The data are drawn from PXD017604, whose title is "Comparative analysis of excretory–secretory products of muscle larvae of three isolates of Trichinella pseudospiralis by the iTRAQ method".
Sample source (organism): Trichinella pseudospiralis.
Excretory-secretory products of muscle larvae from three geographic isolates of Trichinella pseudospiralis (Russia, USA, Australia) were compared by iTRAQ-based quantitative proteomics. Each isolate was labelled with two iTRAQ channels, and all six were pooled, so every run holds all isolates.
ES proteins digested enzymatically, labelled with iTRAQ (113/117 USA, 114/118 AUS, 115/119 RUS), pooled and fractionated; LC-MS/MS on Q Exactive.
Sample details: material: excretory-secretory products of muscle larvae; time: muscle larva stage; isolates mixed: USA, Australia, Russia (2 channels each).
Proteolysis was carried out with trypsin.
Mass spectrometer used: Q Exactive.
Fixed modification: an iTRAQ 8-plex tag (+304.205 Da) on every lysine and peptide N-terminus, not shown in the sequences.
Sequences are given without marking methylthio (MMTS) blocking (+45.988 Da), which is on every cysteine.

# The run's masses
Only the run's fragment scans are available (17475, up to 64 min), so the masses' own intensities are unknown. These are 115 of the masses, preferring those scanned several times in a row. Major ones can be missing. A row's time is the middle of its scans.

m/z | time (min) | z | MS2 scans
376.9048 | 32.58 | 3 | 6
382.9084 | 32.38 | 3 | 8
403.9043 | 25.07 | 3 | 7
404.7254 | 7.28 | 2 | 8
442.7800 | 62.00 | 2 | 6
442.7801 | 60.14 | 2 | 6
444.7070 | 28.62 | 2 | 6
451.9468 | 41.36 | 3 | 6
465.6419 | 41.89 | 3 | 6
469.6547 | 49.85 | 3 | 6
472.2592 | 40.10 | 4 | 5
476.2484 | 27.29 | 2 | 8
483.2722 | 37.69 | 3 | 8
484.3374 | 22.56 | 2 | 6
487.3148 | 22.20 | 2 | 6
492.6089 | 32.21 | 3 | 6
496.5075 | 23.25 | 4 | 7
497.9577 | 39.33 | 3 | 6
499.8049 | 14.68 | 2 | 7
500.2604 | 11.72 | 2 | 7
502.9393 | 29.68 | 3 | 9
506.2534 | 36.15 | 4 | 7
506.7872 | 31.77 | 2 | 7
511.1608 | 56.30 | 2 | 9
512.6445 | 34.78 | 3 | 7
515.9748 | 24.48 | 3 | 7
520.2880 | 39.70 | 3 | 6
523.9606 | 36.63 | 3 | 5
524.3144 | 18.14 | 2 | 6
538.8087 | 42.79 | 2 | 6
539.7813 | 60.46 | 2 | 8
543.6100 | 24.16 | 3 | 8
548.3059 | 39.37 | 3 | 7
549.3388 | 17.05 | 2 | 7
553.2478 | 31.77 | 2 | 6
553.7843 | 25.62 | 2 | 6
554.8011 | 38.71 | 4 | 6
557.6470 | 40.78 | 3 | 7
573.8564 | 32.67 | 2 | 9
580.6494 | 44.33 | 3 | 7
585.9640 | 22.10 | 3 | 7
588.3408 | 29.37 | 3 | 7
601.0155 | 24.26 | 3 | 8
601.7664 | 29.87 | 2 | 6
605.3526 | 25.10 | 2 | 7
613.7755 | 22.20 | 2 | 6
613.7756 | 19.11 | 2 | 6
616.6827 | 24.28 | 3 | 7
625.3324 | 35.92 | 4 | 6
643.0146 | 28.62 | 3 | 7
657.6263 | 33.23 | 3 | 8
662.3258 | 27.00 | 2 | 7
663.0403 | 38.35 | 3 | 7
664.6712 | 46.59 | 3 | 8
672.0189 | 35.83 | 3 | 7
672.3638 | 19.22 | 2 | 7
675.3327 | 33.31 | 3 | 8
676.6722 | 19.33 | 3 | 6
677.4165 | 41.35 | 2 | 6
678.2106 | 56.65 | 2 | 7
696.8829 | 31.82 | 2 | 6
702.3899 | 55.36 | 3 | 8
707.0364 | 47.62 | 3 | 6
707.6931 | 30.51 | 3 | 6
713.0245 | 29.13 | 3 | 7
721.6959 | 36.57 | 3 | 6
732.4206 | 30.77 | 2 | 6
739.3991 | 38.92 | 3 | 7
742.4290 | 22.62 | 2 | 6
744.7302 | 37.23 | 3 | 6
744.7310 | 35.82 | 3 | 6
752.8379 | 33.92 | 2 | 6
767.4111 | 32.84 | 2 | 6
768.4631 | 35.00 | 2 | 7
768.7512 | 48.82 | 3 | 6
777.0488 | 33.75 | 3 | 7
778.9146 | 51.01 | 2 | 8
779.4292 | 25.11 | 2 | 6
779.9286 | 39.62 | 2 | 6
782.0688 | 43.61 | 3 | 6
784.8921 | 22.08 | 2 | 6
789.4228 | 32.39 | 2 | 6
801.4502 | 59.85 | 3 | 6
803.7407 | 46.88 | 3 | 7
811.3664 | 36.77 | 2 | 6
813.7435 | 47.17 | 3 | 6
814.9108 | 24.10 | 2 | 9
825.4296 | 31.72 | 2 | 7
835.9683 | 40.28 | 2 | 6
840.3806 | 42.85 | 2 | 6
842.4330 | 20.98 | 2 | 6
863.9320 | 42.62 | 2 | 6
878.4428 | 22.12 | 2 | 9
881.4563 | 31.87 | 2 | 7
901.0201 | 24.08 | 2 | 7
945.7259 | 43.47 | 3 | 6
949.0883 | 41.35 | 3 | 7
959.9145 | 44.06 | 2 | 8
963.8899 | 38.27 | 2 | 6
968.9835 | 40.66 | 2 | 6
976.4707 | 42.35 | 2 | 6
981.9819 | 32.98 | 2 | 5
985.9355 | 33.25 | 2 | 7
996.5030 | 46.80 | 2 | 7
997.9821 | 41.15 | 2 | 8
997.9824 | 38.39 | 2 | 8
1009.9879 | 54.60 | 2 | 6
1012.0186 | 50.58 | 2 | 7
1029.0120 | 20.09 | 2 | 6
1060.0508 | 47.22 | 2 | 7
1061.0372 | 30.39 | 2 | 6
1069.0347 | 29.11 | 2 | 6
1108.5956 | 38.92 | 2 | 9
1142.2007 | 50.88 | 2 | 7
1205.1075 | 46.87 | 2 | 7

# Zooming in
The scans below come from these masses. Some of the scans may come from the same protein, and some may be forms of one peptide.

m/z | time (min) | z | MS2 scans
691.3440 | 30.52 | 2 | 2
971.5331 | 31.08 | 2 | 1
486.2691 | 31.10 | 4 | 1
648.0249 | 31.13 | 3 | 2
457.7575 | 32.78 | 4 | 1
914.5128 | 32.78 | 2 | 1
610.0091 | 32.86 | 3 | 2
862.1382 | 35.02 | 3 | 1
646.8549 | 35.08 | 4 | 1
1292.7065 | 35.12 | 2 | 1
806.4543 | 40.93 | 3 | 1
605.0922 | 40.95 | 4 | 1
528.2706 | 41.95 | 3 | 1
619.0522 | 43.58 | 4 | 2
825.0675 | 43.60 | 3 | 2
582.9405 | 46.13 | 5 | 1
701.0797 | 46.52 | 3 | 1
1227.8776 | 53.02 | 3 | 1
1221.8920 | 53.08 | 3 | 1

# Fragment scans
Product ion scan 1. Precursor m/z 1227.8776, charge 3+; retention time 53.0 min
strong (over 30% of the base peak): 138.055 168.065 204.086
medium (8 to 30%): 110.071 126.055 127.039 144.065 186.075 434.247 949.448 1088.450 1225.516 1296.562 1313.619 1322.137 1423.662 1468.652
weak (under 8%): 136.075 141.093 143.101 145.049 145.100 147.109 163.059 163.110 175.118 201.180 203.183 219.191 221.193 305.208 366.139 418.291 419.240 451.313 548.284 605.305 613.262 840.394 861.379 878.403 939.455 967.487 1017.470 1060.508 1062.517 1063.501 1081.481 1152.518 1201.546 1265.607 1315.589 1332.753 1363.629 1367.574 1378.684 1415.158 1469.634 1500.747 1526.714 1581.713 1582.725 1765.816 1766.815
Match: EGNGTDAILTAAHCVYEEMLR with an N-glycan of about 1038 Da, composition not settled (0.90)
Protein: a variant or close relative of Transmembrane protease serine 9 (Tmprss9, A0A0V0Y9R9)
Labelled peaks: y(1) 175.118, y(3) 419.240, y(4) 548.284, y(6) 840.394, y(7) 939.455, y(8) 1088.450, y(9) 1225.516, y(9)(2+) 613.262, y(10) 1296.562, y(11) 1367.574, y(12) 1468.652, y(13) 1581.713, y(15) 1765.816, b(1) 434.247, b(6) 878.403, b(7) 949.448, b(8) 1062.517, b(6)-17 861.379, HexNAc fragment 138.055, HexNAc fragment 144.065, HexNAc-2H2O 168.065, HexNAc-H2O 186.075, HexNAc 204.086, HexHexNAc 366.139, Y0(2+) 1322.137, Y1(2+) 1423.662, Imm-H 110.071, Imm-Y 136.075, y(13) isotope 1582.725, y(15) isotope 1766.815

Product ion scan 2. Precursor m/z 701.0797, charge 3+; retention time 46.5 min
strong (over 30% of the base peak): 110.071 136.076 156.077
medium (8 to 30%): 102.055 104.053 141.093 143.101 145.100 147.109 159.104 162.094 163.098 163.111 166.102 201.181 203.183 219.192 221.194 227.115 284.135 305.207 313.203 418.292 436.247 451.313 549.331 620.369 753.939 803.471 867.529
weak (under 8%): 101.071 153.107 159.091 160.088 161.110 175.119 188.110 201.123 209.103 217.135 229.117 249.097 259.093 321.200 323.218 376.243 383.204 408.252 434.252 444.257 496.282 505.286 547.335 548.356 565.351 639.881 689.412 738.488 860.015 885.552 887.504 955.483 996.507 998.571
Match: MLAPEKVEVLVGAH (0.99)
Protein: a variant or close relative of Transmembrane protease serine 9 (Tmprss9, A0A0V0Y9R9)
Labelled peaks: y(1) 156.077, y(2) 227.115, y(3) 284.135, y(4) 383.204, y(5) 496.282, b(1) 436.247, b(2) 549.331, b(3) 620.369, b(6)(2+) 639.881, b(7)(2+) 689.412, b(8)(2+) 753.939, b(9)(2+) 803.471, b(10)(2+) 860.015, y(2)-18 209.103, a(1) 408.252, int(VE-28) 201.123, int(VE) 229.117, int(PEKVE) 887.504, Imm-E 102.055, Imm-M 104.053, Imm-H 110.071, whole tag 305.207

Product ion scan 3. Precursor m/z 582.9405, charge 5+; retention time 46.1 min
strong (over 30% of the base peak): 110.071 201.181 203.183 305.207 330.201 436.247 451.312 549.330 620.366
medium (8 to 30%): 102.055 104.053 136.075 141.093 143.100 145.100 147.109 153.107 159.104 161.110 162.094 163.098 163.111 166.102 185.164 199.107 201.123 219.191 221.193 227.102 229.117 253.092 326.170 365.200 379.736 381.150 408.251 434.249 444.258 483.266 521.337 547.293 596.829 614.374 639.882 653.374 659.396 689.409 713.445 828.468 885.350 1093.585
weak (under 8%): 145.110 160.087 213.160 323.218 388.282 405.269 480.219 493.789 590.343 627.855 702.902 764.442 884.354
Against scan 2, this peptide measures about 809.45 Da heavier. Shared peaks include that scan's b(1), b(2), b(3), b(6)(2+) and b(7)(2+). Moved by the same mass: scan 2's y(3) to 1093.585 (y(7) here).
Match: MLAPEKVEVLVGAHN(+0.98)VYK (0.99)
Protein: a variant or close relative of Transmembrane protease serine 9 (Tmprss9, A0A0V0Y9R9)
Labelled peaks: y(1) 451.312, y(2) 614.374, y(3) 713.445, y(4) 828.468, y(5)(2+) 483.266, y(7) 1093.585, y(7)(2+) 547.293, y(7)(3+) 365.200, y(8)(2+) 596.829, y(9)(2+) 653.374, y(10)(2+) 702.902, y(15)(3+) 764.442, b(1) 436.247, b(2) 549.330, b(3) 620.366, b(6)(2+) 639.882, b(7)(2+) 689.409, a(1) 408.251, a(2) 521.337, int(PE-28) 199.107, int(VE-28) 201.123, int(PE) 227.102, int(VE) 229.117, int(HN(+0.98)) 253.092, int(GAHN(+0.98)) 381.150, int(PEK) 659.396, Imm-E 102.055, Imm-M 104.053, Imm-H 110.071, Imm-Y 136.075, whole tag 305.207

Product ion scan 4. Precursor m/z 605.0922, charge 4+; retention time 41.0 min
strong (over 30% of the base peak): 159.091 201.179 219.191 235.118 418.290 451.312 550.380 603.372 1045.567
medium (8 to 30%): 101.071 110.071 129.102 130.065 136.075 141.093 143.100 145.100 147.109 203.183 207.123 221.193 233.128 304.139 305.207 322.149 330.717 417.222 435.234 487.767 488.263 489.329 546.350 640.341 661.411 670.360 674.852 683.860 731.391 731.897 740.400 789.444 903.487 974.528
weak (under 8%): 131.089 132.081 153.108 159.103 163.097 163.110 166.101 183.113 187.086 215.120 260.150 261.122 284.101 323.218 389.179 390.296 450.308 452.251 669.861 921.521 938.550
Match: IAGGWNAAPHSLPYQVK (0.90) / IAGGWNAAPHSIPYQVK (0.05)
Mass alone cannot separate the I and L versions.
Protein: Transmembrane protease serine 9 (Tmprss9, A0A0V0Y9R9)
Labelled peaks (top candidate): y(1) 451.312, y(2) 550.380, y(5) 938.550, b(1) 418.290, b(2) 489.329, b(3) 546.350, b(4) 603.372, b(5) 789.444, b(6) 903.487, b(7) 974.528, b(8) 1045.567, b(10)(2+) 640.341, b(11)(2+) 683.860, b(12)(2+) 740.400, y(3)-17 661.411, y(5)-17 921.521, b(11)-18(2+) 674.852, b(12)-18(2+) 731.391, b(12)-17(2+) 731.897, a(1) 390.296, int(PH-28) 207.123, int(PY-28) 233.128, int(PH) 235.118, int(PY) 261.122, int(PHS-18) 304.139, int(PHS) 322.149, int(PYQ) 389.179, Imm-Q 101.071, Imm-H 110.071, Imm-Y 136.075, Imm-W 159.091, whole tag 305.207

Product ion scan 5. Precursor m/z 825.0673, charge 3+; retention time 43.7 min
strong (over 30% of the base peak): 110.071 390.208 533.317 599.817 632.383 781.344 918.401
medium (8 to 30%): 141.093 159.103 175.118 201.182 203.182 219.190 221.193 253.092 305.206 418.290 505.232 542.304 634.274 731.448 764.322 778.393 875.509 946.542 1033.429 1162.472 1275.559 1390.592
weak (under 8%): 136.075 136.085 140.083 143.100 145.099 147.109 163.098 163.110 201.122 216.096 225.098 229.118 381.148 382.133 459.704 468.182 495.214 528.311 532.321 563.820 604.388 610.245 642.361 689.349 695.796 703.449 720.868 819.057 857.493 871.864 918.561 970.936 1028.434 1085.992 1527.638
Match: IDVVSGAHDIEN(+0.98)HFEDSQR (0.99)
Protein: Transmembrane protease serine 9 (Tmprss9, A0A0V0Y9R9)
Labelled peaks: y(1) 175.118, y(3) 390.208, y(4) 505.232, y(5) 634.274, y(6) 781.344, y(7) 918.401, y(7)(2+) 459.704, y(8) 1033.429, y(9) 1162.472, y(10) 1275.559, y(11) 1390.592, y(11)(2+) 695.796, y(12) 1527.638, y(12)(2+) 764.322, y(15)(2+) 871.864, y(17)(2+) 970.936, y(18)(2+) 1028.434, b(1) 418.290, b(2) 533.317, b(3) 632.383, b(4) 731.448, b(6) 875.509, b(7) 946.542, b(8)(2+) 542.304, b(9)(2+) 599.817, b(12)(2+) 778.393, b(17)(2+) 1085.992, b(6)-18 857.493, a(3) 604.388, prec-18(3+) 819.057, int(DI-28) 201.122, int(SQ) 216.096, int(HD-28) 225.098, int(DI) 229.118, int(HD) 253.092, int(GAHD) 381.148, int(EN(+0.98)H) 382.133, int(HDIE) 495.214, Imm-H 110.071

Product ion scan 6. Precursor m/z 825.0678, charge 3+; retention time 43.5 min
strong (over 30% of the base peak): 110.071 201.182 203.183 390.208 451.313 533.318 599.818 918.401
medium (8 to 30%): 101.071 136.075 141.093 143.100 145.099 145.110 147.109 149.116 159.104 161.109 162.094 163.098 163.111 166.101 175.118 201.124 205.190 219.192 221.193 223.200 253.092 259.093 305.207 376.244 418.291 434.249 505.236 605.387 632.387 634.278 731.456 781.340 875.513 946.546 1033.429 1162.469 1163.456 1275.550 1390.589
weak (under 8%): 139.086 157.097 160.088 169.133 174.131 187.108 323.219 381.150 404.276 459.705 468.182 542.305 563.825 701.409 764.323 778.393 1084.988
The same precursor as scan 5 and at about the same time. Recurring here: that scan's y(6), y(7), y(7)(2+), y(8), y(9), y(10), y(11) and y(12)(2+).
Match: IDVVSGAHDIEN(+0.98)HFEDSQR (0.99)
Protein: Transmembrane protease serine 9 (Tmprss9, A0A0V0Y9R9)
Labelled peaks: y(1) 175.118, y(3) 390.208, y(4) 505.236, y(5) 634.278, y(6) 781.340, y(7) 918.401, y(7)(2+) 459.705, y(8) 1033.429, y(9) 1162.469, y(10) 1275.550, y(11) 1390.589, y(12)(2+) 764.323, b(1) 418.291, b(2) 533.318, b(3) 632.387, b(4) 731.456, b(6) 875.513, b(7) 946.546, b(8)(2+) 542.305, b(9)(2+) 599.818, b(12)(2+) 778.393, int(VS) 187.108, int(HD) 253.092, int(GAHD) 381.150, Imm-Q 101.071, Imm-H 110.071

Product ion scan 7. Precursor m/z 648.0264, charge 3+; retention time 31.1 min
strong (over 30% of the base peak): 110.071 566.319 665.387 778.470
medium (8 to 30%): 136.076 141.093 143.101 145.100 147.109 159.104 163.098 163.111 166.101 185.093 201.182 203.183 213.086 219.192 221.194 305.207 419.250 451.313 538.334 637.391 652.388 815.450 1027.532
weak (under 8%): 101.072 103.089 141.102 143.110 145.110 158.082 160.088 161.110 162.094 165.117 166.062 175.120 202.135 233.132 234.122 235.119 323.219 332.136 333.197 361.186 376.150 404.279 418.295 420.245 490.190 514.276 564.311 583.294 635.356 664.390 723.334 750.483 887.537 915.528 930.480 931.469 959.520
Match: NFVIHPDYNSK (0.99)
Protein: Transmembrane protease serine 9 (Tmprss9, A0A0V0Y9R9)
Labelled peaks: y(1) 451.313, y(3) 652.388, y(4) 815.450, y(5) 930.480, y(6) 1027.532, y(6)(2+) 514.276, b(1) 419.250, b(2) 566.319, b(3) 665.387, b(4) 778.470, b(5) 915.528, b(7)(2+) 564.311, y(3)-17 635.356, a(3) 637.391, a(5) 887.537, int(PD) 213.086, int(HP) 235.119, int(PDY) 376.150, int(PDYN) 490.190, Imm-H 110.071, Imm-Y 136.076

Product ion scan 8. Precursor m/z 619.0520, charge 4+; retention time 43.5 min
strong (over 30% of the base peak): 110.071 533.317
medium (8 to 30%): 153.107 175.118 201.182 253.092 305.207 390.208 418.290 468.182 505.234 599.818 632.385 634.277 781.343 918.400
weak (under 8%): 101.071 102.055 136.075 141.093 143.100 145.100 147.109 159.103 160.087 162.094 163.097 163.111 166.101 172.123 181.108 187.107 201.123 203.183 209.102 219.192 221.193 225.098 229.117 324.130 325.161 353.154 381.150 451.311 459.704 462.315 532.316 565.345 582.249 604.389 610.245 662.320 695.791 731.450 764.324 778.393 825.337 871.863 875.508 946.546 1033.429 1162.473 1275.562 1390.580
The same neutral mass as scan 5, in a different charge state and at about the same time. The peaks in common include scan 5's y(7)(2+), y(8), y(9), y(10), y(11), y(11)(2+), y(12)(2+) and y(15)(2+).
Match: IDVVSGAHDIEN(+0.98)HFEDSQR (0.99)
Protein: Transmembrane protease serine 9 (Tmprss9, A0A0V0Y9R9)
Labelled peaks: y(1) 175.118, y(3) 390.208, y(4) 505.234, y(5) 634.277, y(6) 781.343, y(7) 918.400, y(7)(2+) 459.704, y(8) 1033.429, y(9) 1162.473, y(10) 1275.562, y(11) 1390.580, y(11)(2+) 695.791, y(12)(2+) 764.324, y(15)(2+) 871.863, b(1) 418.290, b(2) 533.317, b(3) 632.385, b(4) 731.450, b(6) 875.508, b(7) 946.546, b(9)(2+) 599.818, b(12)(2+) 778.393, a(3) 604.389, int(AH-28) 181.108, int(VS) 187.107, int(DI-28) 201.123, int(AH) 209.102, int(HD-28) 225.098, int(DI) 229.117, int(HD) 253.092, int(AHD) 324.130, int(SGAH) 353.154, int(GAHD) 381.150, Imm-Q 101.071, Imm-E 102.055, Imm-H 110.071

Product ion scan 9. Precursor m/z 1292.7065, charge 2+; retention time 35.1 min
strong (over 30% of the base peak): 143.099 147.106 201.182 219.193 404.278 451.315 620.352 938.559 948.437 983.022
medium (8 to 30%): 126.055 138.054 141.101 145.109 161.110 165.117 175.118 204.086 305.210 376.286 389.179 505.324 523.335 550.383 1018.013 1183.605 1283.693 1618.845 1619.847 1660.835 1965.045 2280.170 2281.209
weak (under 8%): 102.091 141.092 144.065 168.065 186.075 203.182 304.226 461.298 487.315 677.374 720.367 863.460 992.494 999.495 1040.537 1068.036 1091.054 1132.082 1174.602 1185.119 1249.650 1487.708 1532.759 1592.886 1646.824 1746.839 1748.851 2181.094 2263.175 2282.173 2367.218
Match: VTN(+0.98)GWETRPNSVPYQVK (0.99)
Protein: a variant or close relative of Transmembrane protease serine 9 (Tmprss9, A0A0V0Y9R9)
Labelled peaks: y(1) 451.315, y(2) 550.383, y(5) 938.559, y(11) 1592.886, y(14) 1965.045, y(14)(2+) 983.022, y(15)(2+) 1040.537, y(16) 2181.094, y(16)(2+) 1091.054, b(1) 404.278, b(2) 505.324, b(3) 620.352, b(4) 677.374, b(5) 863.460, b(6) 992.494, b(8) 1249.650, b(12) 1646.824, b(15)(2+) 1018.013, b(2)-18 487.315, a(1) 376.286, a(12) 1618.845, prec-18(2+) 1283.693, int(PYQ) 389.179, whole tag 305.210, a(12) isotope 1619.847

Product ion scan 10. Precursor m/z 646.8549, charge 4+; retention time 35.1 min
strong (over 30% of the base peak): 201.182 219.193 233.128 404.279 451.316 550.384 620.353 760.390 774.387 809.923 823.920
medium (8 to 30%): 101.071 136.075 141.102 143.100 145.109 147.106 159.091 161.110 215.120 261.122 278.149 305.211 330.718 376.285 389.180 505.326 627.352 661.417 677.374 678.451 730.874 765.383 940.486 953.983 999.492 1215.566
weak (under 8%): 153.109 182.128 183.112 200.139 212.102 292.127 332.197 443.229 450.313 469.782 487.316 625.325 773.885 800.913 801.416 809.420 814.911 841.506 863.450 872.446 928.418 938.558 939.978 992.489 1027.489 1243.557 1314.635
Same neutral mass as scan 9, in a different charge state and at about the same time. Recurring here: scan 9's b(2), b(3), b(4), b(5), b(6), y(1), y(2) and y(5).
Match: VTN(+0.98)GWETRPNSVPYQVK (0.99)
Protein: a variant or close relative of Transmembrane protease serine 9 (Tmprss9, A0A0V0Y9R9)
Labelled peaks: y(1) 451.316, y(2) 550.384, y(4) 841.506, y(5) 938.558, y(5)(2+) 469.782, b(1) 404.279, b(2) 505.326, b(3) 620.353, b(4) 677.374, b(5) 863.450, b(6) 992.489, b(8)(2+) 625.325, b(10)(2+) 730.874, b(11)(2+) 774.387, b(12)(2+) 823.920, b(13)(2+) 872.446, b(14)(2+) 953.983, y(3)-17 661.417, b(2)-18 487.316, b(11)-18(2+) 765.383, b(12)-18(2+) 814.911, a(1) 376.285, int(PN) 212.102, int(PY-28) 233.128, int(PY) 261.122, int(YQ) 292.127, int(PYQ) 389.180, Imm-Q 101.071, Imm-Y 136.075, Imm-W 159.091, whole tag 305.211

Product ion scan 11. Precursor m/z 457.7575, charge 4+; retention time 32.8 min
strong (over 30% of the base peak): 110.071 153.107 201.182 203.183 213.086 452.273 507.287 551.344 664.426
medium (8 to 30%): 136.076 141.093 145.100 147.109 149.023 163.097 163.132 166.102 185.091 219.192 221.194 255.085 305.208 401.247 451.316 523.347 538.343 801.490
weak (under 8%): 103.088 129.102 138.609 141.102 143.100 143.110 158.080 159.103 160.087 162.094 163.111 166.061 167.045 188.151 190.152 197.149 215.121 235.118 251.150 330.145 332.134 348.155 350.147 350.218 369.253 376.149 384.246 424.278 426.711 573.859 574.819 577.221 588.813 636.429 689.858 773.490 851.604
Relative to scan 7, this peptide measures about 114.06 Da lighter. Recurring here: scan 7's y(1). Shifted by that mass, divided by the ion's charge: scan 7's b(2) to 452.273 (b(1) here), b(3) to 551.344 (b(2) here), b(4) to 664.426 (b(3) here), b(5) to 801.490 (b(4) here), b(7)(2+) to 507.287 (b(6)(2+) here).
Match: FVIHPDYNSK (0.99)
Protein: Transmembrane protease serine 9 (Tmprss9, A0A0V0Y9R9)
Labelled peaks: y(1) 451.316, y(2) 538.343, b(1) 452.273, b(2) 551.344, b(3) 664.426, b(4) 801.490, b(4)(2+) 401.247, b(6)(2+) 507.287, b(7)(2+) 588.813, a(1) 424.278, a(2) 523.347, a(3) 636.429, a(4) 773.490, int(PD-28) 185.091, int(PD) 213.086, int(HP) 235.118, int(IH) 251.150, int(VIH) 350.218, int(PDY) 376.149, int(PDYNS) 577.221, Imm-H 110.071, Imm-Y 136.076, whole tag 305.208

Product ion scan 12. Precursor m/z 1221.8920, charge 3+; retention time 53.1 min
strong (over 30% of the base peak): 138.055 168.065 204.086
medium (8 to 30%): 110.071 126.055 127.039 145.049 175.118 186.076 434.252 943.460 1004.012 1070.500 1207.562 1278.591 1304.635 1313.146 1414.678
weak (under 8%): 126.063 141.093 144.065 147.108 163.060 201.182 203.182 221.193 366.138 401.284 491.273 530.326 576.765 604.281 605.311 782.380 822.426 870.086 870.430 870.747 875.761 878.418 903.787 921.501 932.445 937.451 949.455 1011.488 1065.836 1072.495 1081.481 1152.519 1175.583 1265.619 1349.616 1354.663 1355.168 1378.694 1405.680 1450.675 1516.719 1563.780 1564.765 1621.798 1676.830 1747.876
Match: EGNGTDAILTAAHCVYEEILR carrying about 1038 Da of N-glycan of unsettled composition (0.90)
Protein: Transmembrane protease serine 9 (Tmprss9, A0A0V0Y9R9)
Labelled peaks: y(1) 175.118, y(3) 401.284, y(4) 530.326, y(6) 822.426, y(7) 921.501, y(8) 1070.500, y(9) 1207.562, y(9)(2+) 604.281, y(10) 1278.591, y(11) 1349.616, y(12) 1450.675, y(13) 1563.780, y(13)(2+) 782.380, y(14) 1676.830, y(15) 1747.876, b(1) 434.252, b(2) 491.273, b(3) 605.311, b(6) 878.418, b(7) 949.455, HexNAc fragment 138.055, HexNAc fragment 144.065, HexNAc-2H2O 168.065, HexNAc-H2O 186.076, HexNAc 204.086, HexHexNAc 366.138, Y0(3+) 875.761, Y1(3+) 943.460, Y0(2+) 1313.146, Y1(2+) 1414.678, Imm-H 110.071

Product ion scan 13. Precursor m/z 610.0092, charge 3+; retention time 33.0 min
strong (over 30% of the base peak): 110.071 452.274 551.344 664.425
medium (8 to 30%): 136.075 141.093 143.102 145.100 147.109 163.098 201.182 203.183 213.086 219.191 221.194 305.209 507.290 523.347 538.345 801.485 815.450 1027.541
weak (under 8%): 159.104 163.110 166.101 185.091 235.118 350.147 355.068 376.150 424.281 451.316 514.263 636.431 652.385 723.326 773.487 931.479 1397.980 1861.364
The same neutral mass as scan 11, in a different charge state and at about the same time. The peaks in common include scan 11's b(1), b(2), b(3), b(4), b(6)(2+), y(1) and y(2).
Match: FVIHPDYNSK (0.99)
Protein: Transmembrane protease serine 9 (Tmprss9, A0A0V0Y9R9)
Labelled peaks: y(1) 451.316, y(2) 538.345, y(3) 652.385, y(4) 815.450, y(6) 1027.541, y(6)(2+) 514.263, b(1) 452.274, b(2) 551.344, b(3) 664.425, b(4) 801.485, b(6)(2+) 507.290, a(1) 424.281, a(2) 523.347, a(3) 636.431, a(4) 773.487, int(PD-28) 185.091, int(PD) 213.086, int(HP) 235.118, Imm-H 110.071, Imm-Y 136.075, whole tag 305.209

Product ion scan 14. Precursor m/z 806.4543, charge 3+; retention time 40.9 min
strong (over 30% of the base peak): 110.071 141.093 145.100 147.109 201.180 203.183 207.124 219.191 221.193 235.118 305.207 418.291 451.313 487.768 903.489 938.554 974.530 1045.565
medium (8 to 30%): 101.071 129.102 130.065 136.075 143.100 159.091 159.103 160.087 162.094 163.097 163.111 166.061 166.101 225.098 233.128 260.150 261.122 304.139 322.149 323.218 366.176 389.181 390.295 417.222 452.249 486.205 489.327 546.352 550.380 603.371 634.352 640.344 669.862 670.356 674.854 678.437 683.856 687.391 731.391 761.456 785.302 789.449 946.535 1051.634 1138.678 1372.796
The same neutral mass as scan 4, in a different charge state and at about the same time. Recurring here: scan 4's b(6), b(7), b(8), b(10)(2+), b(11)(2+), y(1), y(2) and y(5).
Match: IAGGWNAAPHSLPYQVK (0.90) / IAGGWNAAPHSIPYQVK (0.05)
Mass alone cannot separate the I and L versions.
Protein: Transmembrane protease serine 9 (Tmprss9, A0A0V0Y9R9)
Labelled peaks (top candidate): y(1) 451.313, y(2) 550.380, y(3) 678.437, y(5) 938.554, y(6) 1051.634, y(7) 1138.678, y(9) 1372.796, b(1) 418.291, b(2) 489.327, b(3) 546.352, b(4) 603.371, b(5) 789.449, b(6) 903.489, b(7) 974.530, b(8) 1045.565, b(10)(2+) 640.344, b(11)(2+) 683.856, b(11)-18(2+) 674.854, b(12)-18(2+) 731.391, a(1) 390.295, a(5) 761.456, a(7) 946.535, int(PH-28) 207.124, int(HS) 225.098, int(PY-28) 233.128, int(PH) 235.118, int(PY) 261.122, int(PHS-18) 304.139, int(PHS) 322.149, int(PYQ) 389.181, Imm-Q 101.071, Imm-H 110.071, Imm-Y 136.075, Imm-W 159.091

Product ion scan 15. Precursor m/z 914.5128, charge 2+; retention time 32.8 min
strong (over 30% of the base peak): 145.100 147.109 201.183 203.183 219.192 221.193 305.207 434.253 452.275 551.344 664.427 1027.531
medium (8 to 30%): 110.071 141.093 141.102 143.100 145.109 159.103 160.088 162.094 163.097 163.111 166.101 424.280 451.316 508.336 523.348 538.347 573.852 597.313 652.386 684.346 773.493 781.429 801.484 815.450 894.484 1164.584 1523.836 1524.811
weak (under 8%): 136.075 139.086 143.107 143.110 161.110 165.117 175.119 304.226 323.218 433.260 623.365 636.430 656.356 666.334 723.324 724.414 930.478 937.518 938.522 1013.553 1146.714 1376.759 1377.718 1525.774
Same neutral mass as scan 13, in a different charge state and at about the same time. The peaks in common include that scan's b(2), b(3), b(4), y(1), y(2), y(3), y(4) and y(6).
Match: FVIHPDYNSK (0.99)
Protein: Transmembrane protease serine 9 (Tmprss9, A0A0V0Y9R9)
Labelled peaks: y(1) 451.316, y(2) 538.347, y(3) 652.386, y(4) 815.450, y(5) 930.478, y(6) 1027.531, y(7) 1164.584, y(9) 1376.759, b(1) 452.275, b(2) 551.344, b(3) 664.427, b(4) 801.484, b(6) 1013.553, b(9) 1377.718, a(1) 424.280, a(2) 523.348, a(3) 636.430, a(4) 773.493, Imm-H 110.071, Imm-Y 136.075, whole tag 305.207

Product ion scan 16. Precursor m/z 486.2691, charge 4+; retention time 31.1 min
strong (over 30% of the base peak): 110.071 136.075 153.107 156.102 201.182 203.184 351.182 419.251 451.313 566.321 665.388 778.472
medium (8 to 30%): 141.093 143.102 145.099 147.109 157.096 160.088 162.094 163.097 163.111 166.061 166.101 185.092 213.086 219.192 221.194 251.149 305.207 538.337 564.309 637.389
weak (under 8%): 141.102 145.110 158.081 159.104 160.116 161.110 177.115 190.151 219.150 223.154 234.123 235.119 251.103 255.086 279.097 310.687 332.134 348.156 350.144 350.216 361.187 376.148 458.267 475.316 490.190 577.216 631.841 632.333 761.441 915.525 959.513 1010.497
The same neutral mass as scan 7, in a different charge state and at about the same time. The peaks in common include that scan's b(1), b(2), b(3), b(4), b(5), b(7)(2+) and y(1).
Match: NFVIHPDYNSK (0.99)
Protein: Transmembrane protease serine 9 (Tmprss9, A0A0V0Y9R9)
Labelled peaks: y(1) 451.313, b(1) 419.251, b(2) 566.321, b(3) 665.388, b(4) 778.472, b(5) 915.525, b(5)(2+) 458.267, b(7)(2+) 564.309, y(6)-17 1010.497, b(4)-17 761.441, a(3) 637.389, int(HPD) 350.144, int(VIH) 350.216, int(PDY) 376.148, int(PDYN) 490.190, Imm-H 110.071, Imm-Y 136.075

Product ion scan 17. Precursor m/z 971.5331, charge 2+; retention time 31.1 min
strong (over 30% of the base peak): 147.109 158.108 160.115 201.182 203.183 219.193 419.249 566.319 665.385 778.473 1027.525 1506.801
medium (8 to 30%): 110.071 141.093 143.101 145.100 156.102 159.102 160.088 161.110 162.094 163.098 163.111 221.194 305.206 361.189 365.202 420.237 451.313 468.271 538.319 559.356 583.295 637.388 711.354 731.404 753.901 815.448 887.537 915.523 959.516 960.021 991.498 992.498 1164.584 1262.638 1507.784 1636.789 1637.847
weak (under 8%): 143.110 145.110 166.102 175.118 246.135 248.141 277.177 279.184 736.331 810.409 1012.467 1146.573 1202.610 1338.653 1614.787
Same neutral mass as scan 16, at another charge and at about the same time. Recurring here: that scan's b(1), b(2), b(3), b(4), b(5) and y(1).
Match: NFVIHPDYNSK (0.99)
Protein: Transmembrane protease serine 9 (Tmprss9, A0A0V0Y9R9)
Labelled peaks: y(1) 451.313, y(4) 815.448, y(6) 1027.525, y(7) 1164.584, b(1) 419.249, b(2) 566.319, b(3) 665.385, b(4) 778.473, b(5) 915.523, y(7)-18 1146.573, a(2) 538.319, a(3) 637.388, a(5) 887.537, Imm-H 110.071

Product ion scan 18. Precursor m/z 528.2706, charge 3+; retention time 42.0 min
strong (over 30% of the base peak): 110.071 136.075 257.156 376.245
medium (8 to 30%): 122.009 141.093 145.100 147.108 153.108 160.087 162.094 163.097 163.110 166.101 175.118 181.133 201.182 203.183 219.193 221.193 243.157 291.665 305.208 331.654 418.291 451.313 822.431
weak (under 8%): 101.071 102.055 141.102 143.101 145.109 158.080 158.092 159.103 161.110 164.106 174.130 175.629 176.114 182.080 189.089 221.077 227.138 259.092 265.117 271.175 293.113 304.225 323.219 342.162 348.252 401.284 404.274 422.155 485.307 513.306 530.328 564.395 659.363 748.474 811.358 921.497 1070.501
Match: AHCVYEEILR (0.99)
Protein: Transmembrane protease serine 9 (Tmprss9, A0A0V0Y9R9)
Labelled peaks: y(1) 175.118, y(3) 401.284, y(4) 530.328, y(5) 659.363, y(6) 822.431, y(7) 921.497, y(8) 1070.501, b(1) 376.245, b(2) 513.306, b(2)(2+) 257.156, b(3)(2+) 331.654, y(1)-17 158.092, y(2)-17 271.175, a(1) 348.252, a(2) 485.307, int(EE) 259.092, int(YE-28) 265.117, int(YE) 293.113, int(YEE) 422.155, Imm-E 102.055, Imm-H 110.071, Imm-Y 136.075, whole tag 305.208

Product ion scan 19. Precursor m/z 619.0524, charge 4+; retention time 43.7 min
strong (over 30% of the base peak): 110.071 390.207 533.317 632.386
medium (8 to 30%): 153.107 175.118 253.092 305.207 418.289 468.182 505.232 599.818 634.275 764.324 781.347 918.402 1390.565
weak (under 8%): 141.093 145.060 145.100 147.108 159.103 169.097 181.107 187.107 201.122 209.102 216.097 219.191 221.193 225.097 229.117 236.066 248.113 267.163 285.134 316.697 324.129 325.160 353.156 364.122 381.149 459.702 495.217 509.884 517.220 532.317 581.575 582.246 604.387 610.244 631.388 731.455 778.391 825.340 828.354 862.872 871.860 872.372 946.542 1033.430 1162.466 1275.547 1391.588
The same neutral mass as scan 5, in a different charge state and at about the same time. The peaks in common include that scan's y(7), y(7)(2+), y(8), y(9), y(10), y(11), y(12)(2+) and y(15)(2+).
Match: IDVVSGAHDIEN(+0.98)HFEDSQR (0.99)
Protein: Transmembrane protease serine 9 (Tmprss9, A0A0V0Y9R9)
Labelled peaks: y(1) 175.118, y(3) 390.207, y(4) 505.232, y(5) 634.275, y(6) 781.347, y(7) 918.402, y(7)(2+) 459.702, y(8) 1033.430, y(8)(2+) 517.220, y(9) 1162.466, y(10) 1275.547, y(11) 1390.565, y(12)(2+) 764.324, y(12)(3+) 509.884, y(14)(2+) 828.354, y(15)(2+) 871.860, y(15)(3+) 581.575, b(1) 418.289, b(2) 533.317, b(3) 632.386, b(4) 731.455, b(7) 946.542, b(9)(2+) 599.818, b(12)(2+) 778.391, y(15)-18(2+) 862.872, a(3) 604.387, int(SG) 145.060, int(VS-18) 169.097, int(AH-28) 181.107, int(VS) 187.107, int(DI-28) 201.122, int(AH) 209.102, int(SQ) 216.097, int(HD-28) 225.097, int(DI) 229.117, int(HD) 253.092, int(HF) 285.134, int(AHD) 324.129, int(SGAH) 353.156, int(GAHD) 381.149, int(HDIE) 495.217, Imm-H 110.071, whole tag 305.207

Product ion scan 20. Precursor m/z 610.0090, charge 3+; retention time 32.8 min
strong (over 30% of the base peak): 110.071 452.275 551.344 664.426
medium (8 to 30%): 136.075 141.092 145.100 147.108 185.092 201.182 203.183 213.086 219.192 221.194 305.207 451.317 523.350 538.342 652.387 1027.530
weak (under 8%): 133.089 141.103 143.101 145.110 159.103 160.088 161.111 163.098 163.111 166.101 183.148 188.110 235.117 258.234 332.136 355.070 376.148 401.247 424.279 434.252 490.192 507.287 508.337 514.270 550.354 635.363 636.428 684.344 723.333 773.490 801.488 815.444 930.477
Same precursor as scan 13 and at about the same time. Recurring here: scan 13's b(4), b(6)(2+), y(1), y(2), y(3), y(4), y(6) and y(6)(2+).
Match: FVIHPDYNSK (0.99)
Protein: Transmembrane protease serine 9 (Tmprss9, A0A0V0Y9R9)
Labelled peaks: y(1) 451.317, y(2) 538.342, y(3) 652.387, y(4) 815.444, y(5) 930.477, y(6) 1027.530, y(6)(2+) 514.270, b(1) 452.275, b(2) 551.344, b(3) 664.426, b(4) 801.488, b(4)(2+) 401.247, b(6)(2+) 507.287, y(3)-17 635.363, a(1) 424.279, a(2) 523.350, a(3) 636.428, a(4) 773.490, int(PD-28) 185.092, int(PD) 213.086, int(HP) 235.117, int(PDY) 376.148, int(PDYN) 490.192, Imm-H 110.071, Imm-Y 136.075

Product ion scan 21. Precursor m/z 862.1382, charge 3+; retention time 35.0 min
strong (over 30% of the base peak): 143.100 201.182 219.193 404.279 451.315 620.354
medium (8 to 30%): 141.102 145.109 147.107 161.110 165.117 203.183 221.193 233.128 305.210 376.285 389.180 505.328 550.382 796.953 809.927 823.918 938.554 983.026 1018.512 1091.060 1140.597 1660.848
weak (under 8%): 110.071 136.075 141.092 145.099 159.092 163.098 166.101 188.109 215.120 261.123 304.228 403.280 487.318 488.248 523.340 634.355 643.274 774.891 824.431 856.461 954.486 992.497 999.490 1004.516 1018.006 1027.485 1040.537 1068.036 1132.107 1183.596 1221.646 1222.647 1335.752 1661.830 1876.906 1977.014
Same neutral mass as scan 10, at another charge and at about the same time. Shared peaks include scan 10's b(1), b(2), b(3), b(6), b(12)(2+), y(1), y(2) and y(5).
Match: VTN(+0.98)GWETRPNSVPYQVK (0.99)
Protein: a variant or close relative of Transmembrane protease serine 9 (Tmprss9, A0A0V0Y9R9)
Labelled peaks: y(1) 451.315, y(2) 550.382, y(5) 938.554, y(9) 1335.752, y(11)(2+) 796.953, y(14)(2+) 983.026, y(15)(2+) 1040.537, y(16)(2+) 1091.060, b(1) 404.279, b(2) 505.328, b(3) 620.354, b(6) 992.497, b(12)(2+) 823.918, b(15)(2+) 1018.006, b(2)-18 487.318, a(1) 376.285, prec-17(3+) 856.461, int(PYQ) 389.180, int(VPYQ) 488.248, Imm-Y 136.075, Imm-W 159.092, whole tag 305.210, b(15)(2+) isotope 1018.512

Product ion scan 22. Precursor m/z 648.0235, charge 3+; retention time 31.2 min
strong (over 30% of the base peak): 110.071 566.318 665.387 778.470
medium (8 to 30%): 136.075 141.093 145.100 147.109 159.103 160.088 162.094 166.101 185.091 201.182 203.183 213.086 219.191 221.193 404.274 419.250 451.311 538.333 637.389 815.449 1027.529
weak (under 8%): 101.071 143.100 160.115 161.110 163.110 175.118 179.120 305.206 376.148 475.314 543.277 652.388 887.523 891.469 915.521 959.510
Same neutral mass as scan 16, at another charge and at about the same time. The peaks in common include scan 16's b(1), b(2), b(3), b(4), b(5) and y(1).
Match: NFVIHPDYNSK (0.99)
Protein: Transmembrane protease serine 9 (Tmprss9, A0A0V0Y9R9)
Labelled peaks: y(1) 451.311, y(3) 652.388, y(4) 815.449, y(6) 1027.529, b(1) 419.250, b(2) 566.318, b(3) 665.387, b(4) 778.470, b(5) 915.521, a(3) 637.389, int(PD-28) 185.091, int(PD) 213.086, int(PDY) 376.148, Imm-H 110.071, Imm-Y 136.075

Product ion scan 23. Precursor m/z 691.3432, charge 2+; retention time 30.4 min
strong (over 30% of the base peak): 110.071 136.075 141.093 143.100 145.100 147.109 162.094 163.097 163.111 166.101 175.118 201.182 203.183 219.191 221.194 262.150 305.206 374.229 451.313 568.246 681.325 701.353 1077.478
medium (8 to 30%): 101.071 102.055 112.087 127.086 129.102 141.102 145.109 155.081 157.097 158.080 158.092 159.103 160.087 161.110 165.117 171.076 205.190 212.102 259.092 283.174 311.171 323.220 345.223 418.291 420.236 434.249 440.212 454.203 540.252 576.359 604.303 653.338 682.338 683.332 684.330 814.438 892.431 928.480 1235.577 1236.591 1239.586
Match: CNLPGGVESR (0.99)
Protein: Transmembrane protease serine 9 (Tmprss9, A0A0V0Y9R9)
Labelled peaks: y(1) 175.118, y(2) 262.150, y(6) 604.303, y(7) 701.353, y(8) 814.438, y(9) 928.480, b(1) 454.203, b(2) 568.246, b(3) 681.325, b(6) 892.431, y(1)-17 158.092, y(7)-17 684.330, a(2) 540.252, a(3) 653.338, prec-18(2+) 682.338, int(PGG) 212.102, int(PGGV) 311.171, int(PGGVE) 440.212, Imm-E 102.055, Imm-R-17 112.087

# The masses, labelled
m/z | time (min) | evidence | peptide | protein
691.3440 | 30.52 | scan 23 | CNLPGGVESR | Tmprss9
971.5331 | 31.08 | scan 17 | NFVIHPDYNSK | Tmprss9
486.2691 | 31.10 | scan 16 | NFVIHPDYNSK | Tmprss9
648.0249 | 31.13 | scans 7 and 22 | NFVIHPDYNSK | Tmprss9
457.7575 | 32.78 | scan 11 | FVIHPDYNSK | Tmprss9
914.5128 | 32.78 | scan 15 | FVIHPDYNSK | Tmprss9
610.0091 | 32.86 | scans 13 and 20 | FVIHPDYNSK | Tmprss9
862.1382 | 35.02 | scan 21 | VTN(+0.98)GWETRPNSVPYQVK | a variant or close relative of Tmprss9
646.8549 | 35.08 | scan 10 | VTN(+0.98)GWETRPNSVPYQVK | a variant or close relative of Tmprss9
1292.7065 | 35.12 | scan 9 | VTN(+0.98)GWETRPNSVPYQVK | a variant or close relative of Tmprss9
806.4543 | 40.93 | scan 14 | IAGGWNAAPHSLPYQVK | Tmprss9
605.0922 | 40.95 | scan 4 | IAGGWNAAPHSLPYQVK | Tmprss9
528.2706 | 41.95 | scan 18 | AHCVYEEILR | Tmprss9
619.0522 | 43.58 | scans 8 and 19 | IDVVSGAHDIEN(+0.98)HFEDSQR | Tmprss9
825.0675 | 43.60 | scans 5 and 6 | IDVVSGAHDIEN(+0.98)HFEDSQR | Tmprss9
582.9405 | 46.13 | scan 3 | MLAPEKVEVLVGAHN(+0.98)VYK | a variant or close relative of Tmprss9
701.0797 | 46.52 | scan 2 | MLAPEKVEVLVGAH | a variant or close relative of Tmprss9
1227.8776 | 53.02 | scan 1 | EGNGTDAILTAAHCVYEEMLR carrying about 1038 Da of N-glycan of unsettled composition | a variant or close relative of Tmprss9
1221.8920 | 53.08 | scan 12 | EGNGTDAILTAAHCVYEEILR plus an N-glycan near 1038 Da; its composition is open | Tmprss9

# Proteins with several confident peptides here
- Scans 1, 2, 3, 4, 5, 6, 7, 8, 9, 10, 11, 12, 13, 14, 15, 16, 17, 18, 19, 20, 21, 22 and 23: 11 peptides of Transmembrane protease serine 9 (Tmprss9, A0A0V0Y9R9) or of its close relatives.